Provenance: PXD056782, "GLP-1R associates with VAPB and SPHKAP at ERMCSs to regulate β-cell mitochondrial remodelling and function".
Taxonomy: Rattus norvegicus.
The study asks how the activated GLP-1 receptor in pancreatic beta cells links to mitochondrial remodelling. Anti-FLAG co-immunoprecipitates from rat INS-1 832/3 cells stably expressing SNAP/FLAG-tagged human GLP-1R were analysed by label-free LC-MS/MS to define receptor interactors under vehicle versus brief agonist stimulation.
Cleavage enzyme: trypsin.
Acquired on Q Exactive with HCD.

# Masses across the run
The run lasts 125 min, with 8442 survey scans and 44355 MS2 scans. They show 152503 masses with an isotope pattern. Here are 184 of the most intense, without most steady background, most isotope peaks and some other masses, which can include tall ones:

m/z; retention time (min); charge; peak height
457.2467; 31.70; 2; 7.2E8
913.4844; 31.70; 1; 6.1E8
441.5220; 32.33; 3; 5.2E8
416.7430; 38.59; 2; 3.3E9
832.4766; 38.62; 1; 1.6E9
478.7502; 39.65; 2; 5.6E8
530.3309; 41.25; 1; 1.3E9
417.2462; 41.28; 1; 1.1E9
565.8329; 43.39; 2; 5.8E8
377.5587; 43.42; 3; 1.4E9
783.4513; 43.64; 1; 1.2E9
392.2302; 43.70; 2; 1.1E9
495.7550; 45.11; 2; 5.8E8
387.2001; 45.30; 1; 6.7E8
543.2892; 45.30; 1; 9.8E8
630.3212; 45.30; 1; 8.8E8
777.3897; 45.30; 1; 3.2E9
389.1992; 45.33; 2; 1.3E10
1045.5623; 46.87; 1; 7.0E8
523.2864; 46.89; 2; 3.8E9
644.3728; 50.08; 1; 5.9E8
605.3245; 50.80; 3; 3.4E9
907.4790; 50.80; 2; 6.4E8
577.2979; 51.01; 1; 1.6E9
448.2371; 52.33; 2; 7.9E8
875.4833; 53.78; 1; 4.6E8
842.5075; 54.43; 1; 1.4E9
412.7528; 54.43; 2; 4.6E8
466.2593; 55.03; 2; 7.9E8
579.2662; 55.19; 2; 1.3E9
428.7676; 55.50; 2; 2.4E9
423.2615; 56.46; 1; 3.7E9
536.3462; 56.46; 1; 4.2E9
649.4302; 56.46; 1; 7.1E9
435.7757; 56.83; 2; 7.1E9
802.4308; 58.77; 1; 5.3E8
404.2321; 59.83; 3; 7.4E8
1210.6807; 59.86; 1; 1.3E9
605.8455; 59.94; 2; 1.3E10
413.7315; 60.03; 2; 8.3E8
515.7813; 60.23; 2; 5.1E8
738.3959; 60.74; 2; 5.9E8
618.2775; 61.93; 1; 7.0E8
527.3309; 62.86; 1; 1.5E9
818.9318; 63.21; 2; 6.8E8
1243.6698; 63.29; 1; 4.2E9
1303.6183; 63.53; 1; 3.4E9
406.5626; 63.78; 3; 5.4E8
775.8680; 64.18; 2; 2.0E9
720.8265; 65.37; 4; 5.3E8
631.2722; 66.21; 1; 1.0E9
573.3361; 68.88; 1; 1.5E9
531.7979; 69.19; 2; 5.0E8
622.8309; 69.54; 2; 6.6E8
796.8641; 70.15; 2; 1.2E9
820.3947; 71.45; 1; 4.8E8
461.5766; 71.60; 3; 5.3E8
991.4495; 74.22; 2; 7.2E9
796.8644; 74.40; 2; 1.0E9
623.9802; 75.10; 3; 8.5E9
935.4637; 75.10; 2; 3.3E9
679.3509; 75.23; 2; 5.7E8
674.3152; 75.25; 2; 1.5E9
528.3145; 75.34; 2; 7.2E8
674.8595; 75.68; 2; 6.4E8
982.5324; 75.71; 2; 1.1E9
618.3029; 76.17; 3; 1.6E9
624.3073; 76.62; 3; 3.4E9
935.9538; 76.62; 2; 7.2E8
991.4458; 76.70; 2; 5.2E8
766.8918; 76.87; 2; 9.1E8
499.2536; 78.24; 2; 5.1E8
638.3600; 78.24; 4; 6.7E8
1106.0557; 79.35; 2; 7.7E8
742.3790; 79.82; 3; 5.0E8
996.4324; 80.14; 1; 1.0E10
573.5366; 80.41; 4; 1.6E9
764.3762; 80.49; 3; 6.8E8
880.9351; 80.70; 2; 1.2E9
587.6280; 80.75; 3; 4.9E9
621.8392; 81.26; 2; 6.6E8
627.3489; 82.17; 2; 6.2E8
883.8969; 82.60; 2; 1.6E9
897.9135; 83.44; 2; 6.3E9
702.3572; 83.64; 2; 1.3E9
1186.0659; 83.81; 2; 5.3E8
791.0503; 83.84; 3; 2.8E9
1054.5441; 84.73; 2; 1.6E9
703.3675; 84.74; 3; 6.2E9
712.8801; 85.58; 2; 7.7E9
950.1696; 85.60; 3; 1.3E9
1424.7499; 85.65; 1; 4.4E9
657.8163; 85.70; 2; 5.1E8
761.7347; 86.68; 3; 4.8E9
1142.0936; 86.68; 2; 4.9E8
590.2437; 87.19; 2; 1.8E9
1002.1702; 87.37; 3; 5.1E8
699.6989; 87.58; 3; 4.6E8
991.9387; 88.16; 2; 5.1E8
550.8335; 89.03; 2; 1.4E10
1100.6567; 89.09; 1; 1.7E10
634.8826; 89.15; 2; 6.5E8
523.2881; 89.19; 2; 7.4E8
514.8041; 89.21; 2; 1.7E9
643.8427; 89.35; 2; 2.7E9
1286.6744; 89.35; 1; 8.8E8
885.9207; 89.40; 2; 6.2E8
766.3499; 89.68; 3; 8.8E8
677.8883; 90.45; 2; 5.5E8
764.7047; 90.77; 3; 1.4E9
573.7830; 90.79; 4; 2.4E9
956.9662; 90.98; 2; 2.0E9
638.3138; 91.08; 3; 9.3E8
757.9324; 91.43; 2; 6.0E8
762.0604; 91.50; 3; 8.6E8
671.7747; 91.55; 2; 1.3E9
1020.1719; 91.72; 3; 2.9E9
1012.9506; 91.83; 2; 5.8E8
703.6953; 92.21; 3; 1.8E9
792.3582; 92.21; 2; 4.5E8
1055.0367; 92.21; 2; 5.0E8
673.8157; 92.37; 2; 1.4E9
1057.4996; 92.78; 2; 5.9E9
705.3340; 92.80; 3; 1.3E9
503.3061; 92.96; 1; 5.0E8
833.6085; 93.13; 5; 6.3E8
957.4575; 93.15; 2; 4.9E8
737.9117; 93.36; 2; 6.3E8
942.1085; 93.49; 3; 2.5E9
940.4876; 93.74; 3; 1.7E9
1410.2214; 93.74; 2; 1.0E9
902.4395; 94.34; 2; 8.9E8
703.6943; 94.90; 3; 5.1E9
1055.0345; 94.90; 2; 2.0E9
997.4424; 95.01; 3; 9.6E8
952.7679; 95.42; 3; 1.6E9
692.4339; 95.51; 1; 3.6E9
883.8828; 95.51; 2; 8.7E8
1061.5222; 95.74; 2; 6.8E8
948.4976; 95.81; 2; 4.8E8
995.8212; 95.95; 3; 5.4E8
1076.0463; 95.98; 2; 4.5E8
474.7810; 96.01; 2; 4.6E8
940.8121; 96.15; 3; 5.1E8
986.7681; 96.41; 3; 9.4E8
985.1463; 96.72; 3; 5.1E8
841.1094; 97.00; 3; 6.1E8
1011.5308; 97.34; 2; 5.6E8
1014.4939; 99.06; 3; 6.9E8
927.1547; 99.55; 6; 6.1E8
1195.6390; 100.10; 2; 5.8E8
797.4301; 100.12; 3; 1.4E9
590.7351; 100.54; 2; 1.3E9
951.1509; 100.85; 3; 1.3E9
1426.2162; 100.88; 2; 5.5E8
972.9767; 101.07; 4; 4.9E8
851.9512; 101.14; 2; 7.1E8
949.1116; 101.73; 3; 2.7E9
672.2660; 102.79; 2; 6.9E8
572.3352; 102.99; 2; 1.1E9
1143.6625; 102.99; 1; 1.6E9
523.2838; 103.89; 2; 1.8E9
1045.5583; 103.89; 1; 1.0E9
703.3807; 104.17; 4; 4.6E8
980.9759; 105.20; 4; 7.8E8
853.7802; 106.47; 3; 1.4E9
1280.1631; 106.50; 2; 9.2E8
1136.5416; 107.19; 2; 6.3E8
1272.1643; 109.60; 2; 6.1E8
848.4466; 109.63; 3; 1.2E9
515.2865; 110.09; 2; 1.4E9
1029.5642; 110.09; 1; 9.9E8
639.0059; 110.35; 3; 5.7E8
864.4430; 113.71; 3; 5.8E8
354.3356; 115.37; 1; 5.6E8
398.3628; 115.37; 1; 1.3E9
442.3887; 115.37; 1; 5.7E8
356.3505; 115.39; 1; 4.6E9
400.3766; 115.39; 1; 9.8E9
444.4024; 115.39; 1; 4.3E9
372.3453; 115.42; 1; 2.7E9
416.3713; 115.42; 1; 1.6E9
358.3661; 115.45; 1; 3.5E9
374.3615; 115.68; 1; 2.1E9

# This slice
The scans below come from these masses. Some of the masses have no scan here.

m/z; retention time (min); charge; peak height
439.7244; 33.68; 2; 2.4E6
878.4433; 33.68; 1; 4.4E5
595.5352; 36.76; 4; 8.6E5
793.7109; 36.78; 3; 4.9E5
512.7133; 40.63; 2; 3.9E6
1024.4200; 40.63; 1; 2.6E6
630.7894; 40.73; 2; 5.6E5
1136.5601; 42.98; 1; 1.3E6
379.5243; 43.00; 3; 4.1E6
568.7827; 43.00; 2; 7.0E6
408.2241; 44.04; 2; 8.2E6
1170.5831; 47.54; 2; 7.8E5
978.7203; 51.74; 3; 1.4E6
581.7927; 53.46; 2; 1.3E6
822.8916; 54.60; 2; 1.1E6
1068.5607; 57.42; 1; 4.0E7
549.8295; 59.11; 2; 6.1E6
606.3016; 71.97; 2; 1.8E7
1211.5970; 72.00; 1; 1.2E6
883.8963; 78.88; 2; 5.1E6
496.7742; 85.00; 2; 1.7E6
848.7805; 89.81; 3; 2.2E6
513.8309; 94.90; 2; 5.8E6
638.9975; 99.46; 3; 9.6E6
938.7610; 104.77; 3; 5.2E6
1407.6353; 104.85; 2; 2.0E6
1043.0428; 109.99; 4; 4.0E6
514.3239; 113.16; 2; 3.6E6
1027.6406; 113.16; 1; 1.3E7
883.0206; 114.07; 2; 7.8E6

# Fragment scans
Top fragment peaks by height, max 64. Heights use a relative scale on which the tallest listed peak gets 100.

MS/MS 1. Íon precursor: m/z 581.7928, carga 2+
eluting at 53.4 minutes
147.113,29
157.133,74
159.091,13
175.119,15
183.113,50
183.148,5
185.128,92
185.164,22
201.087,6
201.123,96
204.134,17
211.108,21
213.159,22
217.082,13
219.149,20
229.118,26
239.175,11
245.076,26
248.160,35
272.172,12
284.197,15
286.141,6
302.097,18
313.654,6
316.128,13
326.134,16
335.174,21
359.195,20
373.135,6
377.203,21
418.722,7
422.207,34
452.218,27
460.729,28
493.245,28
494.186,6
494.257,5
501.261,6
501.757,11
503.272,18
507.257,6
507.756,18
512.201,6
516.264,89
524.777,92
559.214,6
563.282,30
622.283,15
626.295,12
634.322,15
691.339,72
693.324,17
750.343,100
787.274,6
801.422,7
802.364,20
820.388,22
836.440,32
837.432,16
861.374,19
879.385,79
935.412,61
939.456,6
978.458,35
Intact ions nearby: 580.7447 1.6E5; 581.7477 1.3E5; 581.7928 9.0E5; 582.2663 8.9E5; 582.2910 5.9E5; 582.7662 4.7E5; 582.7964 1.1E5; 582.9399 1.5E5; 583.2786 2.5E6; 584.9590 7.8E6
Fragment ions:
y1+	147.113
a2+	157.133
b2+	185.128
y2+	204.134
b3+	284.197
int(VEG)	286.141
y3+	335.174
y4+	422.207
y5+	493.245
y6+	622.283
y7+	693.324
y8+	750.343
y9-H2O+	861.374
y9+	879.385
y10+	978.458
Top hit: ALVEGAEASMGK (prob. 0.99)

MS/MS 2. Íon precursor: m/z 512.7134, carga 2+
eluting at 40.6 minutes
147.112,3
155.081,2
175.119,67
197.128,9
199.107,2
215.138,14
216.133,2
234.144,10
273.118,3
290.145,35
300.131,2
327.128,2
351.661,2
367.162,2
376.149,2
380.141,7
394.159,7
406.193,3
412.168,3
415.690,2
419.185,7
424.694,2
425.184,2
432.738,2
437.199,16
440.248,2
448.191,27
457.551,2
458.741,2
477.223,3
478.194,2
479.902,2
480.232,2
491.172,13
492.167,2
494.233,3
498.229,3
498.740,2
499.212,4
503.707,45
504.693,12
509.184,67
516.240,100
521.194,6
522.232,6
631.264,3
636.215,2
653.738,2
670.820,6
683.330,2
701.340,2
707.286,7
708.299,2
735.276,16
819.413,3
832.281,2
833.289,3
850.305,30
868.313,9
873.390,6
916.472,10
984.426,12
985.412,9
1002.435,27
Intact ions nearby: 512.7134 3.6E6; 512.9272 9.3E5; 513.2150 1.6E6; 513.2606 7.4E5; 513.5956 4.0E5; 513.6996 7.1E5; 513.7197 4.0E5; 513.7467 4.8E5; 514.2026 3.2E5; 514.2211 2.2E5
Fragment ions:
y1+	175.119
y2-NH3+	273.118
y2+	290.145
b3-H2O+	376.149
b3+	394.159
y3+	419.185
y7++	437.199
b4-H2O+	491.172
y4-H2O+	498.229
y4-NH3+	499.212
precursor-H2O++	503.707
b4+	509.184
y4+	516.240
y5+	631.264
a6+	707.286
b6+	735.276
b7+	850.305
y7+	873.390
Top hit: EIEDPEDR + a sodium ion in place of a proton (+21.982 Da) (site open) (prob. 0.90)

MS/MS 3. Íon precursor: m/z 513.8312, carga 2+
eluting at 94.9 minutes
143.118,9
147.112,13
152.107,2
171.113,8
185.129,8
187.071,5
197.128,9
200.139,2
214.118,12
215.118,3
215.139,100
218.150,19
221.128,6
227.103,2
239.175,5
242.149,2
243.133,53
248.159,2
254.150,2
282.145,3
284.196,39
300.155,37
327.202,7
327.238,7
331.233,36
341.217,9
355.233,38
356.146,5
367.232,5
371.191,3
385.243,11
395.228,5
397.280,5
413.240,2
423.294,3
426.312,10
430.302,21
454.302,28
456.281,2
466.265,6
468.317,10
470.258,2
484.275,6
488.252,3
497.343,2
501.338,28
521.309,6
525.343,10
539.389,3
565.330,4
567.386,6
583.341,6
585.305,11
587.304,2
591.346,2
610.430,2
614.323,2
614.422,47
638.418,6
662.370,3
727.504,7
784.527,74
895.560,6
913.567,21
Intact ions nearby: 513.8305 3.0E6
Fragment ions:
int(GI-CO)	143.118
y1+	147.112
int(GI)	171.113
int(LA)	185.129
int(EG)	187.071
y2-H2O+	200.139
a2+	215.139
y2+	218.150
b2+	243.133
b3-H2O+	282.145
int(GIL)	284.196
b3+	300.155
y3+	331.233
int(GILA)	355.233
a4+	385.243
b4-H2O+	395.228
int(ILAV)	397.280
b4+	413.240
y4+	430.302
y5+	501.338
y6+	614.422
y7+	727.504
y8+	784.527
y9-H2O+	895.560
y9+	913.567
Top hit: LEGILAVLAK (prob. 0.99)

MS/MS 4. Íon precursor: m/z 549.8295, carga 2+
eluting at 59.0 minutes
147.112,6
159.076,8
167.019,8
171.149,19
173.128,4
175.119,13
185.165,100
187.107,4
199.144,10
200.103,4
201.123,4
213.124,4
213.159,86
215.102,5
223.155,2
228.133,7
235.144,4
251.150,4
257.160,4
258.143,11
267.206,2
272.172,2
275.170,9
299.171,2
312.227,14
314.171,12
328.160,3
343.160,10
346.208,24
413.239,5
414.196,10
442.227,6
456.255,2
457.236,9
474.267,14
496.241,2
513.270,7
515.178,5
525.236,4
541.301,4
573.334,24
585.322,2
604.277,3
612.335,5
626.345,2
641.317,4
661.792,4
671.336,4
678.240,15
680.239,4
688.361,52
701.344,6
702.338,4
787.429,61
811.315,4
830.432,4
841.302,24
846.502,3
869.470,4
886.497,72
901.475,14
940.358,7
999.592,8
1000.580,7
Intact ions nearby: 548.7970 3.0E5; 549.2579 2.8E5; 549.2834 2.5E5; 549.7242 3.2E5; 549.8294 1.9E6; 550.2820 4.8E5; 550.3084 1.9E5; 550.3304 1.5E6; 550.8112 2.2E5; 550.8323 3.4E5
Fragment ions:
y1+	147.112
int(VV-CO)	171.149
a2+	185.165
int(VD-CO)	187.107
int(VV)	199.144
int(QA)	200.103
b2+	213.159
int(VD)	215.102
int(VQ)	228.133
y2-H2O+	257.160
y2-NH3+	258.143
y2+	275.170
int(VQA)	299.171
b3+	312.227
int(VVD)	314.171
int(QAQ)	328.160
int(DVQ)	343.160
y3+	346.208
int(VVDV)	413.239
int(DVQA)	414.196
int(VDVQ)	442.227
y4-H2O+	456.255
y4-NH3+	457.236
y4+	474.267
y5+	573.334
y6-NH3+	671.336
y6+	688.361
y7+	787.429
y8-NH3+	869.470
y8+	886.497
Top hit: VLVVDVQAQK (prob. 0.99)

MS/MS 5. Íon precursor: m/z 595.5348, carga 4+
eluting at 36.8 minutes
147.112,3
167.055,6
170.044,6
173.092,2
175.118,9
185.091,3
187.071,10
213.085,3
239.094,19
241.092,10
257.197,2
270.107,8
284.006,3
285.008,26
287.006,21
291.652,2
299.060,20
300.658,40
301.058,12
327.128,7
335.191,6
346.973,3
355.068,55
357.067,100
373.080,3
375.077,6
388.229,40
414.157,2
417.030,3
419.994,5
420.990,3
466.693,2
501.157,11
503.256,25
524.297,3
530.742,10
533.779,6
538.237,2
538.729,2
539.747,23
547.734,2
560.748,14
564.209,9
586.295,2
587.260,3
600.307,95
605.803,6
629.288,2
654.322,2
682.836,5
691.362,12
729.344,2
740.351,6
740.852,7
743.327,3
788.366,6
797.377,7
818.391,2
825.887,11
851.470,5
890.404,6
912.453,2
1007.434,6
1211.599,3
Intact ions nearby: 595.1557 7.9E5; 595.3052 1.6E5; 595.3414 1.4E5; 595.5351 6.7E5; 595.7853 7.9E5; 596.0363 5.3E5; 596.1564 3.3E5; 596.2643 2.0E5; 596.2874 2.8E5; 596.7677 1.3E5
Fragment ions:
y1+	175.118
b2+	257.197
int(PGD)	270.107
y6-H2O++	291.652
y6++	300.658
int(GPGD)	327.128
y4+	388.229
y5+	503.256
b10++	533.779
y6+	600.307
b12++	605.803
b13++	654.322
b14++	682.836
y7+	729.344
b15++	740.351
b15++ isotope	740.852
b17-H2O++	788.366
b17++	797.377
b18++	825.887
b19++	890.404
Top hit: KKPAPDTQAESGPGDGGGEPDGGVR (prob. 0.99)

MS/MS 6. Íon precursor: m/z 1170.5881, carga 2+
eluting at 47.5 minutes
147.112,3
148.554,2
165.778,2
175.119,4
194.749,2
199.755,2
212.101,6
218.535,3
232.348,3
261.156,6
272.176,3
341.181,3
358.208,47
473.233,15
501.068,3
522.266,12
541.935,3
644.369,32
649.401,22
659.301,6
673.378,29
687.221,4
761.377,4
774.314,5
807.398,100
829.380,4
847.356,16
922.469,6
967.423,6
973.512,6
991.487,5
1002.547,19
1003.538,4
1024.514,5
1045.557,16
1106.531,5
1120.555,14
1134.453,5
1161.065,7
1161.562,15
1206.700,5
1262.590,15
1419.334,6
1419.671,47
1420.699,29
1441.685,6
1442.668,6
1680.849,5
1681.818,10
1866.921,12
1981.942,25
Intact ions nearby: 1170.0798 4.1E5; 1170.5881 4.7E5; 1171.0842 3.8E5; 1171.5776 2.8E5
Fragment ions:
y1+	147.112
y2+	261.156
y3-NH3+	341.181
y3+	358.208
y4+	473.233
y6+	659.301
y7+	774.314
y16-H2O++	829.380
b19++	991.487
y11+	1134.453
precursor-H2O++	1161.065
precursor-NH3++	1161.562
y14-H2O+	1441.685
y14-NH3+	1442.668
b16+	1680.849
b18+	1866.921
b19+	1981.942
Top hit: KPARPNSEVLLSGSEDADDPNK selected as M+1 (prob. 0.85)

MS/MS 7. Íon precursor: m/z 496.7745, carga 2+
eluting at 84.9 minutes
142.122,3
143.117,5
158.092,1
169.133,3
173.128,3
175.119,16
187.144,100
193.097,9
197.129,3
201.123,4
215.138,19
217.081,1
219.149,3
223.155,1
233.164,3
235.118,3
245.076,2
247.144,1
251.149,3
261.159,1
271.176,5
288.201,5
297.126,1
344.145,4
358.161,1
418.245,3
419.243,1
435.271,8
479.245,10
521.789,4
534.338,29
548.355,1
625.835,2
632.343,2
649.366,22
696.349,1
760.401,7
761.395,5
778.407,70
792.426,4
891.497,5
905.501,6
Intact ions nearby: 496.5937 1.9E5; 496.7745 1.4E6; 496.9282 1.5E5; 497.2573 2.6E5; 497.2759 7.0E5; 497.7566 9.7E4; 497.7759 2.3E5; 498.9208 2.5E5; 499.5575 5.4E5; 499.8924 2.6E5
Fragment ions:
y1-NH3+	158.092
y1+	175.119
a2+	187.144
b2-H2O+	197.129
b2+	215.138
int(ED-CO)	217.081
int(VF-CO)	219.149
int(FL-CO)	233.164
int(ED)	245.076
int(VF)	247.144
int(FL)	261.159
y2-NH3+	271.176
y2+	288.201
int(EDV)	344.145
int(LED)	358.161
y3-NH3+	418.245
y3+	435.271
y4+	534.338
y5-NH3+	632.343
y5+	649.366
y6-H2O+	760.401
y6+	778.407
y7+	891.497
Top hit: TLEDVFLR (prob. 0.99)

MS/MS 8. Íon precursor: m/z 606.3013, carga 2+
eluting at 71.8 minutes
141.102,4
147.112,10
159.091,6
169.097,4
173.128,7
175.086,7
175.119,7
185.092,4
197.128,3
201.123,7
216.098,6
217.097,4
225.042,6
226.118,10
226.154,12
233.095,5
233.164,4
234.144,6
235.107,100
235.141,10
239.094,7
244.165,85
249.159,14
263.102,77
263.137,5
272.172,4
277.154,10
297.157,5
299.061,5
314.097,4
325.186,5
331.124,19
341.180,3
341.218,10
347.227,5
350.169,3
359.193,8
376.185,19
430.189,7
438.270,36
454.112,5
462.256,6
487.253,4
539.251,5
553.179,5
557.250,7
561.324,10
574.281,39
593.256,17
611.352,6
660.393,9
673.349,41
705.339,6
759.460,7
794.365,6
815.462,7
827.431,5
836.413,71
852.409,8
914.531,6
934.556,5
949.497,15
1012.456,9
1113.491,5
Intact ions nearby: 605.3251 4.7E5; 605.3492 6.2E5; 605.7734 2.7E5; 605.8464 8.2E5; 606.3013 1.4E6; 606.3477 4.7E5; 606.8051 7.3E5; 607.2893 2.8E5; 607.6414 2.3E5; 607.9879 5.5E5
Fragment ions:
y1+	147.112
int(SQ)	216.098
y2-H2O+	226.154
a2+	235.107
int(YV-CO)	235.141
y2+	244.165
int(IY-CO)	249.159
b2+	263.102
int(YV)	263.137
int(IY)	277.154
int(SQD)	331.124
y3-H2O+	341.180
int(YVS)	350.169
y3+	359.193
b3+	376.185
int(VSQD)	430.189
y4+	487.253
b4+	539.251
y5-NH3+	557.250
y5+	574.281
y6+	673.349
y7+	836.413
y8+	949.497
Top hit: DFIYVSQDPK (prob. 0.99)
Further peaks fit a co-eluting peptide: APQVYTIPPPK (2+, m/z 605.85): b2+ 169.097, b3+ 297.157, y3+ 341.218, y4+ 438.270, y7+ 815.462, y8+ 914.531

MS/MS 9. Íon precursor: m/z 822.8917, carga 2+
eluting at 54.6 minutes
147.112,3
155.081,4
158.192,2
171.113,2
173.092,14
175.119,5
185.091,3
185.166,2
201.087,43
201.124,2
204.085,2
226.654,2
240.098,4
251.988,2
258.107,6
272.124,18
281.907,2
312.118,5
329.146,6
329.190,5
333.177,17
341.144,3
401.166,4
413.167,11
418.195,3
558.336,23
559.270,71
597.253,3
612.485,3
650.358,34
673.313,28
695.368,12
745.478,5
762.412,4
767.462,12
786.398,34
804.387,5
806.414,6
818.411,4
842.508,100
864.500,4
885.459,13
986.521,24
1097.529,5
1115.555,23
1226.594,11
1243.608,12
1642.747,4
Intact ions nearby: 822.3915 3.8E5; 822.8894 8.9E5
Fragment ions:
y1+	147.112
a2+	173.092
b2+	201.087
int(TV)	201.124
int(EQ-H2O)	240.098
int(EQ)	258.107
b3+	272.124
int(AEQ)	329.146
y3+	333.177
int(NPE)	341.144
b4+	401.166
int(PEGE)	413.167
y5+	559.270
y6+	673.313
y7+	786.398
y8+	885.459
y9+	986.521
y10+	1115.555
y11-NH3+	1226.594
y11+	1243.608
Top hit: AEAEQETVLNPEGEK selected as M+1 (prob. 0.99)

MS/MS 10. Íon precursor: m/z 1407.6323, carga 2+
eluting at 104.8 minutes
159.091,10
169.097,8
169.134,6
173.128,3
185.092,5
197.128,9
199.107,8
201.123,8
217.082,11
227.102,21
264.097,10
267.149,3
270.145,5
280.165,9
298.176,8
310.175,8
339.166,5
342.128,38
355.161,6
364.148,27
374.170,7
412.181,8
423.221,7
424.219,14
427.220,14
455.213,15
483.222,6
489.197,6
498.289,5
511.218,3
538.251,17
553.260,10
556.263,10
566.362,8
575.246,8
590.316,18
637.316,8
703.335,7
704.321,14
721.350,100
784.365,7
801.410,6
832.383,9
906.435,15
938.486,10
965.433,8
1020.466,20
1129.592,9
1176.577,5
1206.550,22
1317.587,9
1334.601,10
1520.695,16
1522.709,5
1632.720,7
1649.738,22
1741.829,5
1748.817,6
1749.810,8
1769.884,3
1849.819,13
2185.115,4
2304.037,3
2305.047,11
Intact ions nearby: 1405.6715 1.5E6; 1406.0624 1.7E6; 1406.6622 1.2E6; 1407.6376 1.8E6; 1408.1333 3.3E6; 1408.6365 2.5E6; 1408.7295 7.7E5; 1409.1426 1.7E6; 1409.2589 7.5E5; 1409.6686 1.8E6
Fragment ions:
immonium W	159.091
int(PA)	169.097
int(TV-CO)	173.128
int(PE-CO)	199.107
int(TV)	201.123
b2+	217.082
int(PE)	227.102
y2+	310.175
int(PED)	342.128
b3+	364.148
int(FPE)	374.170
int(PAEN)	412.181
y3+	424.219
int(PEDI)	455.213
a4+	483.222
int(FPED)	489.197
b4+	511.218
y4+	553.260
int(PEDIT)	556.263
int(PAENY)	575.246
y6-H2O+	703.335
y6-NH3+	704.321
y6+	721.350
y7-NH3+	832.383
y8+	906.435
b8+	965.433
y9+	1020.466
y10+	1206.550
y11-NH3+	1317.587
y11+	1334.601
y12+	1520.695
y13-NH3+	1632.720
y13+	1649.738
y14+	1748.817
y14+ isotope	1749.810
y15+	1849.819
y19+	2304.037
Top hit: TDFFPEDITVEWQWNGQPAENYK (prob. 0.99)

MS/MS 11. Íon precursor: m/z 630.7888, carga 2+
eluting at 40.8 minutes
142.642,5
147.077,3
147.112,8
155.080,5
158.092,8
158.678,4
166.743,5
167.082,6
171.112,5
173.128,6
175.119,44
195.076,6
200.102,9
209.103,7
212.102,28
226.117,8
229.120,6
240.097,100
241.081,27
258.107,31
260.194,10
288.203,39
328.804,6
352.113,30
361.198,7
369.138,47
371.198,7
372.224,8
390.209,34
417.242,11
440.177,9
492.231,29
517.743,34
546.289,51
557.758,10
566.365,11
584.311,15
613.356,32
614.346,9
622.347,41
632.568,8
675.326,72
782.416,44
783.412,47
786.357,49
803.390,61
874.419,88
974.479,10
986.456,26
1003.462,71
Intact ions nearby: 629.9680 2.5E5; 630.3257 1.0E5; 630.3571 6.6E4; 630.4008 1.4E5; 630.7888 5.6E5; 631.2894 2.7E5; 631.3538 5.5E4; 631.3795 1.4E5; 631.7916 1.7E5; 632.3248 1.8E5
Fragment ions:
y1-NH3+	158.092
y1+	175.119
int(AQ)	200.102
b2-H2O+	240.097
b2-NH3+	241.081
b2+	258.107
y2+	288.203
b3-H2O+	369.138
y3+	417.242
b4-H2O+	440.177
y4+	546.289
y9-NH3++	557.758
y5+	675.326
y6-NH3+	786.357
y6+	803.390
y7+	874.419
y8-NH3+	986.456
y8+	1003.462
Top hit: EQEAQEEELR (prob. 0.99)

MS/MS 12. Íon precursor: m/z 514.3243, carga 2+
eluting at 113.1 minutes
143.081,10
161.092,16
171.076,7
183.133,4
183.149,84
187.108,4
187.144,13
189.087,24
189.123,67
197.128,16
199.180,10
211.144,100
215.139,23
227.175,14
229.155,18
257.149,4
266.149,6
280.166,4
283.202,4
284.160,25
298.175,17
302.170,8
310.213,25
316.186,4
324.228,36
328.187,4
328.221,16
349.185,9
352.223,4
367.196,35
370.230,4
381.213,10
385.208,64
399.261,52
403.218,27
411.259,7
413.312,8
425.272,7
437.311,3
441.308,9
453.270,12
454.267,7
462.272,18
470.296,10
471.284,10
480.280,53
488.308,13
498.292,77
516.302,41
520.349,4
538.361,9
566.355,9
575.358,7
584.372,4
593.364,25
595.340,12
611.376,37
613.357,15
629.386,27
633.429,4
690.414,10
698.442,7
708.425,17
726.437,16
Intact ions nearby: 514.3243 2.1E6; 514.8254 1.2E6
Fragment ions:
a2+	161.092
b2-H2O+	171.076
int(IP-CO)	183.149
int(TL-CO)	187.144
b2+	189.087
y2+	189.123
int(TL-H2O)	197.128
int(LI-CO)	199.180
int(IP)	211.144
int(TL)	215.139
int(LI)	227.175
b3-H2O+	284.160
int(TLT-H2O)	298.175
b3+	302.170
int(LTL-H2O)	310.213
int(TLT)	316.186
int(LIP)	324.228
int(LTL)	328.221
b4-H2O+	385.208
y4+	399.261
b4+	403.218
int(TLIP)	425.272
int(LIPL)	437.311
int(LTLI)	441.308
a5+	488.308
b5-H2O+	498.292
b5+	516.302
b6-H2O+	611.376
b6+	629.386
a7+	698.442
b7-H2O+	708.425
b7+	726.437
Top hit: STLTLIPLLG (prob. 0.99)

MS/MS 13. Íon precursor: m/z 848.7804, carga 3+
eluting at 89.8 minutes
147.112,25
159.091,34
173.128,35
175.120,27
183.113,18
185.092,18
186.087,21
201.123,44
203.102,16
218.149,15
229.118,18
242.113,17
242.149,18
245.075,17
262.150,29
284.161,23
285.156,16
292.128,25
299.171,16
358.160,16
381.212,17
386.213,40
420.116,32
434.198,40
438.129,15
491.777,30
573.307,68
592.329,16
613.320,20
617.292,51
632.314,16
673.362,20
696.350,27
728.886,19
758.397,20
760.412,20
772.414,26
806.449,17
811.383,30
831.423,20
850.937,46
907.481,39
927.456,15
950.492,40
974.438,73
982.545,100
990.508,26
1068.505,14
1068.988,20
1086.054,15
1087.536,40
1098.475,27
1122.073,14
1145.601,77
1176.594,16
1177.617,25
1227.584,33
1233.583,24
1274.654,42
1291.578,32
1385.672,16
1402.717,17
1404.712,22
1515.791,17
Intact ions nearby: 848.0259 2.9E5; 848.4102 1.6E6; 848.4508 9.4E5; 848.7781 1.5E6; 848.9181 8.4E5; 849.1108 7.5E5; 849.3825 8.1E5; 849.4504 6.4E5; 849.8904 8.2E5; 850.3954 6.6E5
Fragment ions:
y1+	147.112
a2+	173.128
b2-H2O+	183.113
b2+	201.123
b3-H2O+	284.161
int(GQV)	285.156
int(LGQ)	299.171
int(DEL)	358.160
y5+	632.314
y13++	758.397
y6+	760.412
y15++	850.937
y16++	907.481
y8+	990.508
y19++	1086.054
y11+	1274.654
y12-NH3+	1385.672
y12+	1402.717
y13+	1515.791
Top hit: VTTADELLGQLQGQVTEKDQEIK selected as M+1 (prob. 0.99)

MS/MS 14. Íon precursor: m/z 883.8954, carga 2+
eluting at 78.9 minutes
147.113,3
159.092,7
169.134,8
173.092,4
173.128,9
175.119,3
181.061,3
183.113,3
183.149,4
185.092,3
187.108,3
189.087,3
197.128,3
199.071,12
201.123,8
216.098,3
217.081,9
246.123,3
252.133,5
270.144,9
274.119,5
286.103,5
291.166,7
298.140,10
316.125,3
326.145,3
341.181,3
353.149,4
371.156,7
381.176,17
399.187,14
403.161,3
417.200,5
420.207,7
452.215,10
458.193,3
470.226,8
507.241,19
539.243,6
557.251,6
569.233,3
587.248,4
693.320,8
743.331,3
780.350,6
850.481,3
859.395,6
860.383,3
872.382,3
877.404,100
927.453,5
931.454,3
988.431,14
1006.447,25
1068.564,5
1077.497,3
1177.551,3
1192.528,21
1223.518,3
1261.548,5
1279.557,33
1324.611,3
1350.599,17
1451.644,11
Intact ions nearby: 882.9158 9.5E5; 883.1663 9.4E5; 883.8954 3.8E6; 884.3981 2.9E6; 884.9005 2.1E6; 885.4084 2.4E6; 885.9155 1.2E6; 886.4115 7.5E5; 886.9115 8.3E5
Fragment ions:
y1+	147.113
immonium W	159.092
int(TA)	173.092
int(VT-CO)	173.128
int(VT-H2O)	183.113
int(PS)	185.092
int(SV)	187.108
a2+	189.087
b2-H2O+	199.071
int(VT)	201.123
b2+	217.081
int(SW-CO)	246.123
int(SW)	274.119
y3+	291.166
b3-H2O+	298.140
b4-H2O+	399.187
int(SWE)	403.161
b4+	417.200
y4+	420.207
b5-H2O+	470.226
y5+	507.241
b6-H2O+	557.251
int(PSWSE)	587.248
y6+	693.320
b7-H2O+	743.331
y7+	780.350
y8-H2O+	859.395
y8-NH3+	860.383
b8-H2O+	872.382
y8+	877.404
y9-H2O+	988.431
y9+	1006.447
y10+	1192.528
y11-H2O+	1261.548
y11+	1279.557
y12+	1350.599
y13+	1451.644
Top hit: ESVTASWEPSWSEGSK (prob. 0.99)

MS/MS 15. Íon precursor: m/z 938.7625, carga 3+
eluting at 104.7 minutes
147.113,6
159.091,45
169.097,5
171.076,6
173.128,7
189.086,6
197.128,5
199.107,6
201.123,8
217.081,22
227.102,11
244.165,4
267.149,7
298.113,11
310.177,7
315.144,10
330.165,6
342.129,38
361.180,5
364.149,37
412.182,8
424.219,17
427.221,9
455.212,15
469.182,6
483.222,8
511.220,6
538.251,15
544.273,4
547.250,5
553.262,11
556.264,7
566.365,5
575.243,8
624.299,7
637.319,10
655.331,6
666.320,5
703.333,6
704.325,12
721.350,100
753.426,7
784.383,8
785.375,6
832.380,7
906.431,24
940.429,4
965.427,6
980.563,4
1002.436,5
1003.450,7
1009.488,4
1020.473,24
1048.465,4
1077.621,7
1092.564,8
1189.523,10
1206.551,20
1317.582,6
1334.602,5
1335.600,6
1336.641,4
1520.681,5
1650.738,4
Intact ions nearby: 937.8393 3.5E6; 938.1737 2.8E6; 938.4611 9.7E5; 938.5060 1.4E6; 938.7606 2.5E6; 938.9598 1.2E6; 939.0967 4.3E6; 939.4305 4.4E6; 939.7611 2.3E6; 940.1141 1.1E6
Same neutral mass as scan 10, at another charge and at about the same time. Recurring here: scan 10's y3+, y4+, y6+, y8+, y9+, y10+, y11+ and y12+.
Fragment ions:
y1+	147.113
immonium W	159.091
int(PA)	169.097
int(TV-CO)	173.128
a2+	189.086
int(PE-CO)	199.107
int(TV)	201.123
b2+	217.081
int(PE)	227.102
y2+	310.177
int(WQ)	315.144
int(DIT)	330.165
int(PED)	342.129
y6++	361.180
b3+	364.149
int(PAEN)	412.182
y3+	424.219
int(PEDI)	455.212
a4+	483.222
b4+	511.220
y4+	553.262
int(PEDIT)	556.264
int(PAENY)	575.243
y5+	624.299
int(PEDITV)	655.331
y6-H2O+	703.333
y6-NH3+	704.325
y6+	721.350
y7-NH3+	832.380
y8+	906.431
b8+	965.427
y9-NH3+	1003.450
y9+	1020.473
b9-H2O+	1048.465
y10-NH3+	1189.523
y10+	1206.551
y11-NH3+	1317.582
y11+	1334.602
y11+ isotope	1335.600
y12+	1520.681
Top hit: TDFFPEDITVEWQWNGQPAENYK (prob. 0.99)

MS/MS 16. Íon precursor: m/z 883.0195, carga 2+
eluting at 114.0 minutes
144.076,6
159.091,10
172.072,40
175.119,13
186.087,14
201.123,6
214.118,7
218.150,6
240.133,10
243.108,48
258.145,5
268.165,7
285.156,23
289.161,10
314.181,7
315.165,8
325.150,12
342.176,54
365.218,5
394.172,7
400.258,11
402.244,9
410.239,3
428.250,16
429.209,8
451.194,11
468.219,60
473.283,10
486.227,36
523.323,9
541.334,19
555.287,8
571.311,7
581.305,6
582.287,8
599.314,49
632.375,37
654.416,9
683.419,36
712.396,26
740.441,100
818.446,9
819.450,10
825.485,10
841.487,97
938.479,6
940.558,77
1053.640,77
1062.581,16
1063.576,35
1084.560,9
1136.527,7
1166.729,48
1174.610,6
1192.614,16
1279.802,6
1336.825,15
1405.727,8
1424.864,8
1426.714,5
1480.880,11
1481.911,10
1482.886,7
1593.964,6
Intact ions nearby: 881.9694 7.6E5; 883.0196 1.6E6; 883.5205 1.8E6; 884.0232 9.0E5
Fragment ions:
a1+	144.076
b1+	172.072
y1+	175.119
int(VT)	201.123
int(LGS-H2O)	240.133
int(LGS)	258.145
int(GPL)	268.165
b2+	285.156
y2+	289.161
a3+	314.181
int(LGSG)	315.165
b3-NH3+	325.150
b3+	342.176
y3+	402.244
b4+	429.209
b5-H2O+	468.219
y4+	473.283
b5+	486.227
b6-H2O+	581.305
b6-NH3+	582.287
b6+	599.314
y6+	683.419
b7+	712.396
y7+	740.441
b8+	825.485
y8+	841.487
y9+	940.558
y10+	1053.640
y11+	1166.729
y12+	1279.802
y13+	1336.825
y15+	1480.880
y16+	1593.964
Top hit: [Carbamyl]-QLGSGLLLVTGPLALNR (prob. 0.90)

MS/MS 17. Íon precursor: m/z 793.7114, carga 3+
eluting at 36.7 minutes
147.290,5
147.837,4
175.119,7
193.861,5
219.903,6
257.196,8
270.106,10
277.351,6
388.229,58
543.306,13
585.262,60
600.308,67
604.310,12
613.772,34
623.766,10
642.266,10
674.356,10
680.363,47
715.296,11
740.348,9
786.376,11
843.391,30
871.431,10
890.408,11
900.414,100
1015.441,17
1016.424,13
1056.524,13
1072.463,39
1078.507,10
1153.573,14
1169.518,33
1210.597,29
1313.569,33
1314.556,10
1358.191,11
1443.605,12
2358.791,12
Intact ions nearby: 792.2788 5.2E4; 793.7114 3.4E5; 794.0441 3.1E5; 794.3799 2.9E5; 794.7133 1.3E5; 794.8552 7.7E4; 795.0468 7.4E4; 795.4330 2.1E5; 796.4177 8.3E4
The same neutral mass as scan 5, at another charge and at about the same time. Recurring here: that scan's b2+, b15++, b19++, y1+, y4+ and y6+.
Fragment ions:
y1+	175.119
b2+	257.196
int(PGD)	270.106
y4+	388.229
y13++	585.262
y6+	600.308
y14++	613.772
b15++	740.348
y8+	786.376
y9+	843.391
b19++	890.408
y10+	900.414
y11+	1015.441
y12+	1072.463
b11+	1153.573
y13+	1169.518
b12+	1210.597
y15+	1313.569
Top hit: KKPAPDTQAESGPGDGGGEPDGGVR (prob. 0.99)

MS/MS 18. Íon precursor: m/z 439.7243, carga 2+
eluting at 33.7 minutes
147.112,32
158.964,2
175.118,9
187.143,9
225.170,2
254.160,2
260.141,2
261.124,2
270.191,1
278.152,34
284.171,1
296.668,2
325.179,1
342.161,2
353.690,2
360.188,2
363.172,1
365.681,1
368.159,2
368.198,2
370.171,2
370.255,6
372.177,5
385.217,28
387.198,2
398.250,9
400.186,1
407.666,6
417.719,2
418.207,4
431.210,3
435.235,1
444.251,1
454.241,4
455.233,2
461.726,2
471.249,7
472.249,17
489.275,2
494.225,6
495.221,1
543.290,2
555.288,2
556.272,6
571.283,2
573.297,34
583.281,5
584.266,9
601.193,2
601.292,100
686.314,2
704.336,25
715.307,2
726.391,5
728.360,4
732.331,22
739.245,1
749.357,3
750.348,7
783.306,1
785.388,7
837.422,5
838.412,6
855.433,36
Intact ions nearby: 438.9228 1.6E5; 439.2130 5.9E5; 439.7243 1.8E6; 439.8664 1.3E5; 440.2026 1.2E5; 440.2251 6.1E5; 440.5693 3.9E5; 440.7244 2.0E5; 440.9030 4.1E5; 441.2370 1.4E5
Fragment ions:
y1+	147.112
y2-H2O+	260.141
y2-NH3+	261.124
b2+	270.191
y2+	278.152
b3+	385.217
precursor-NH3++	431.210
a4+	444.251
b4-H2O+	454.241
b4+	472.249
y4+	494.225
a5+	573.297
b5-H2O+	583.281
b5-NH3+	584.266
b5+	601.292
a6+	704.336
b6-NH3+	715.307
b6+	732.331
Top hit: RLDSEMK (prob. 0.98)

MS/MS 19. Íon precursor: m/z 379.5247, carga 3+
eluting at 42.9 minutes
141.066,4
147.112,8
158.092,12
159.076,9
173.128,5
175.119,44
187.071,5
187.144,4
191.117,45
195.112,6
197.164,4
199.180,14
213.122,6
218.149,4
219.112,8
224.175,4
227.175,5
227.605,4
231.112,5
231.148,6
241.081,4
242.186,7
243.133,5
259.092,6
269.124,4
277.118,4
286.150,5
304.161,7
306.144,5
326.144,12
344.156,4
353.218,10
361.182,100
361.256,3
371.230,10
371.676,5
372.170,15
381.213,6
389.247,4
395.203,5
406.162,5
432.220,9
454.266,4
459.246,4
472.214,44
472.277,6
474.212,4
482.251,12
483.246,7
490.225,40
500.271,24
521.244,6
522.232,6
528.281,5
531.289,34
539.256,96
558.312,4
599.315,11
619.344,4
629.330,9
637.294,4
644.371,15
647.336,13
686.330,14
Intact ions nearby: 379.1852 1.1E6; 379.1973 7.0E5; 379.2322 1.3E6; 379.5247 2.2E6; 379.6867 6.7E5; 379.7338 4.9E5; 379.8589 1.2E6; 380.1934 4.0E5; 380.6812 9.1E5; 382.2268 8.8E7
Fragment ions:
y1-NH3+	158.092
int(EG-CO)	159.076
y1+	175.119
int(EG)	187.071
b2-H2O+	224.175
int(EE-H2O)	241.081
b2+	242.186
int(LE)	243.133
int(EE)	259.092
int(EF)	277.118
y2-H2O+	286.150
y2+	304.161
y3-NH3+	344.156
b3-H2O+	353.218
y3+	361.182
b3+	371.230
int(EEF)	406.162
y4-H2O+	472.214
a4+	472.277
b4-NH3+	483.246
y4+	490.225
b4+	500.271
a5+	619.344
b5-H2O+	629.330
y5+	637.294
b5+	647.336
Top hit: KLEEFEGER (prob. 0.99)

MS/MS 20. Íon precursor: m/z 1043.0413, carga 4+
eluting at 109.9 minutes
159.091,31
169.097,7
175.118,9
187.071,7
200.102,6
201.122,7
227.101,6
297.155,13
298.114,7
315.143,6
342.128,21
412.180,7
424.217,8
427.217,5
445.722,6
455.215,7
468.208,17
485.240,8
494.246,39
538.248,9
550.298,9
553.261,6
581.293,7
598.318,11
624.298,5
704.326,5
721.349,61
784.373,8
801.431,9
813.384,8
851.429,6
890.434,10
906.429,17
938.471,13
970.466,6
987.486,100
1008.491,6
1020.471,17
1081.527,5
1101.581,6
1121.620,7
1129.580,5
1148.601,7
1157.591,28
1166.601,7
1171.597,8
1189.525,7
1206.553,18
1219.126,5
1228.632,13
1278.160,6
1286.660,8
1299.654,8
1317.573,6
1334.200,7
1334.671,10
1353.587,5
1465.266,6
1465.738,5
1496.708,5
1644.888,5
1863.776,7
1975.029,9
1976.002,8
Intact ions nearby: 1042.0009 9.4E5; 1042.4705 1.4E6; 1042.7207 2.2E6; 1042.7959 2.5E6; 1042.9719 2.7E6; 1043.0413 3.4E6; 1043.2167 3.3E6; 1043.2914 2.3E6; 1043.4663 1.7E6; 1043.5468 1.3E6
Fragment ions:
int(PA)	169.097
y1+	175.118
int(GE)	187.071
int(AQ)	200.102
int(TV)	201.122
int(PAQ)	297.155
int(QDPA)	412.180
y7++	445.722
b5-NH3+	468.208
y8++	494.246
y4+	550.298
b6-NH3+	581.293
b6+	598.318
y7+	890.434
y8-NH3+	970.466
y8+	987.486
y10+	1157.591
y11+	1228.632
b24-NH3++	1278.160
b24++	1286.660
y12+	1299.654
Top hit: QGLGELPGTVESLQEQVHLLLSQDPAQAAGLPPQDFLDR selected as M+2 (prob. 0.90)

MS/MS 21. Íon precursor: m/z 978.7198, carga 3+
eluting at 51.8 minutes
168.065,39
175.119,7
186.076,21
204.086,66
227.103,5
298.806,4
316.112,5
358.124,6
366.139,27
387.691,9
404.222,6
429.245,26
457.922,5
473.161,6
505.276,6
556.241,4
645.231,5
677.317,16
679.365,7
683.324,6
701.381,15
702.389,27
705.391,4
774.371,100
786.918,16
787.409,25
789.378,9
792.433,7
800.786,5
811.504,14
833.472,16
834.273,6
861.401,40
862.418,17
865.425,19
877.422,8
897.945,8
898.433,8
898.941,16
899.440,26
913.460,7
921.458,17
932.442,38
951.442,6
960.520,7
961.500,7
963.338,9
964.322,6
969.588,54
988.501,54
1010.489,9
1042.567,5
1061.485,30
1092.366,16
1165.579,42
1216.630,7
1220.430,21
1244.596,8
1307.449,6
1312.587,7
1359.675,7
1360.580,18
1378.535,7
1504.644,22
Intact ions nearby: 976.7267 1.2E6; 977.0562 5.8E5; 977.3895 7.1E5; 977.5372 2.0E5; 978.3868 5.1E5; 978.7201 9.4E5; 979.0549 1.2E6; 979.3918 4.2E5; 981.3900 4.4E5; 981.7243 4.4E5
Fragment ions:
y1+	175.119
int(AED)	316.112
y7++	387.691
y3+	404.222
b8-H2O++	473.161
b11-H2O++	645.231
y6+	677.317
y7+	774.371
y8+	861.401
y9+	932.442
b8+	963.338
y10+	1061.485
b9+	1092.366
b10+	1220.430
b11+	1307.449
Top hit: HEYDDSSEEQSAEDSYEASPGSETQR selected as M+1 (prob. 0.90)

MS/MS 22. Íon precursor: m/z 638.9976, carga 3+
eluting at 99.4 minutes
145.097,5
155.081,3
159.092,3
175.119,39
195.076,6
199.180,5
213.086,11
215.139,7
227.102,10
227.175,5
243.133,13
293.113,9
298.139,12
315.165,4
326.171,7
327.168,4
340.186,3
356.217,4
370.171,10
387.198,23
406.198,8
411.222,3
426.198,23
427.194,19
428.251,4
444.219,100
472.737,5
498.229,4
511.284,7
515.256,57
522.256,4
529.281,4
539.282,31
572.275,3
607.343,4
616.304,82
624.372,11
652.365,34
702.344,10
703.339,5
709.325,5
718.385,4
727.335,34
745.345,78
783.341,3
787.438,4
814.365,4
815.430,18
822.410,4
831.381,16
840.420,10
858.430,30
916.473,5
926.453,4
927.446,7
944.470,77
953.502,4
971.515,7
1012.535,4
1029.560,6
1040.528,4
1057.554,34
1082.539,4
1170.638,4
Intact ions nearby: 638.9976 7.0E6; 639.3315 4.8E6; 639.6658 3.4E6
Fragment ions:
int(GP)	155.081
y1+	175.119
int(LL-CO)	199.180
int(PD)	213.086
int(EL-CO)	215.139
int(PE)	227.102
int(LL)	227.175
int(EL)	243.133
int(YE)	293.113
int(PEA)	298.139
int(TAGP)	327.168
b3+	340.186
int(ELL)	356.217
y3-NH3+	370.171
y3+	387.198
int(LYE)	406.198
b4+	411.222
int(PEAQ)	426.198
y4-NH3+	427.194
y4+	444.219
y5-NH3+	498.229
a5+	511.284
y5+	515.256
b5-NH3+	522.256
b5+	539.282
y6+	616.304
a6+	624.372
b6+	652.365
int(PEAQLY)	702.344
y7-H2O+	727.335
y7+	745.345
a7+	787.438
b7+	815.430
y8-H2O+	840.420
y8+	858.430
a8+	916.473
b8-H2O+	926.453
b8-NH3+	927.446
b8+	944.470
y9-H2O+	953.502
y9+	971.515
a9+	1029.560
b9-NH3+	1040.528
b9+	1057.554
y10-H2O+	1082.539
b10+	1170.638
Top hit: LPEAQLYELLETAGPDR (prob. 0.98)

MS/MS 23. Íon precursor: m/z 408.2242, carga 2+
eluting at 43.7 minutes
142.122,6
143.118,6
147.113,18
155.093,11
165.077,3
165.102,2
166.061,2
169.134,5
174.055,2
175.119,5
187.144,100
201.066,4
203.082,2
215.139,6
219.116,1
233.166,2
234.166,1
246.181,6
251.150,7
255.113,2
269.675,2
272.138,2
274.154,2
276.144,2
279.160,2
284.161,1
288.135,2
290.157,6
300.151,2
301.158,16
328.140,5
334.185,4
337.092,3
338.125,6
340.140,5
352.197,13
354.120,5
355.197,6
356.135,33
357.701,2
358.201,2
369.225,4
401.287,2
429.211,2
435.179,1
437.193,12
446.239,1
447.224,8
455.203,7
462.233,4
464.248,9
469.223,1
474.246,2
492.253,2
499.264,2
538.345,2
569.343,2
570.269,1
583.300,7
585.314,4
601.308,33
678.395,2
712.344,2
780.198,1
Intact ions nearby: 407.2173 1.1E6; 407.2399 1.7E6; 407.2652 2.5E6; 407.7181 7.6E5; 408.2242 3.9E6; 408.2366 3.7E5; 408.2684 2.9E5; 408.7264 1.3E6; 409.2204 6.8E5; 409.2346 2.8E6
Fragment ions:
y1+	147.113
a2+	187.144
b2+	215.139
int(LH)	251.150
y5++	301.158
b3-H2O+	334.185
b3+	352.197
y6++	357.701
y4-H2O+	446.239
y4-NH3+	447.224
int(HLTC)	455.203
y4+	464.248
y5-H2O+	583.300
y5+	601.308
Top hit: TLHLTCK (prob. 0.30)

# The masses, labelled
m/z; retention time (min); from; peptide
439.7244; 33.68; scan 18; RLDSEMK
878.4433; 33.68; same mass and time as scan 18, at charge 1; RLDSEMK
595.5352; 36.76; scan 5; KKPAPDTQAESGPGDGGGEPDGGVR
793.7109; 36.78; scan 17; KKPAPDTQAESGPGDGGGEPDGGVR
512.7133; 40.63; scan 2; EIEDPEDR with a sodium ion in place of a proton (+21.982 Da); the site is not settled
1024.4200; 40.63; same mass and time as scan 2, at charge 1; EIEDPEDR and a sodium ion in place of a proton (+21.982 Da), position not fixed by the fragments
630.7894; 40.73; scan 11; EQEAQEEELR
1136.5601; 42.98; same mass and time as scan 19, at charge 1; KLEEFEGER
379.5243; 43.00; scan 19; KLEEFEGER
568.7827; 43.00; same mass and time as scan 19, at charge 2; KLEEFEGER
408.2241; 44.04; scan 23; TLHLTCK (only a guess)
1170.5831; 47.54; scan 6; KPARPNSEVLLSGSEDADDPNK selected as M+1
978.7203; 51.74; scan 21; HEYDDSSEEQSAEDSYEASPGSETQR selected as M+1
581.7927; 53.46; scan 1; ALVEGAEASMGK
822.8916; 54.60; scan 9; AEAEQETVLNPEGEK selected as M+1
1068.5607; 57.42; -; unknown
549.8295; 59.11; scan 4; VLVVDVQAQK
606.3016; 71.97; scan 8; DFIYVSQDPK
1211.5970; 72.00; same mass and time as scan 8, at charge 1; DFIYVSQDPK
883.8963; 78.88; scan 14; ESVTASWEPSWSEGSK
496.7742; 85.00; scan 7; TLEDVFLR
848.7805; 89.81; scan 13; VTTADELLGQLQGQVTEKDQEIK selected as M+1
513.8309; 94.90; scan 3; LEGILAVLAK
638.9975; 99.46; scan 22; LPEAQLYELLETAGPDR
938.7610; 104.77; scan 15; TDFFPEDITVEWQWNGQPAENYK
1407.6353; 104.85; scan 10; TDFFPEDITVEWQWNGQPAENYK
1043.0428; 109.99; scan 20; QGLGELPGTVESLQEQVHLLLSQDPAQAAGLPPQDFLDR selected as M+2
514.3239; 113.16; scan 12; STLTLIPLLG
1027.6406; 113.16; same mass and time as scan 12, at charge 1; STLTLIPLLG
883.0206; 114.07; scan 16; [Carbamyl]-QLGSGLLLVTGPLALNR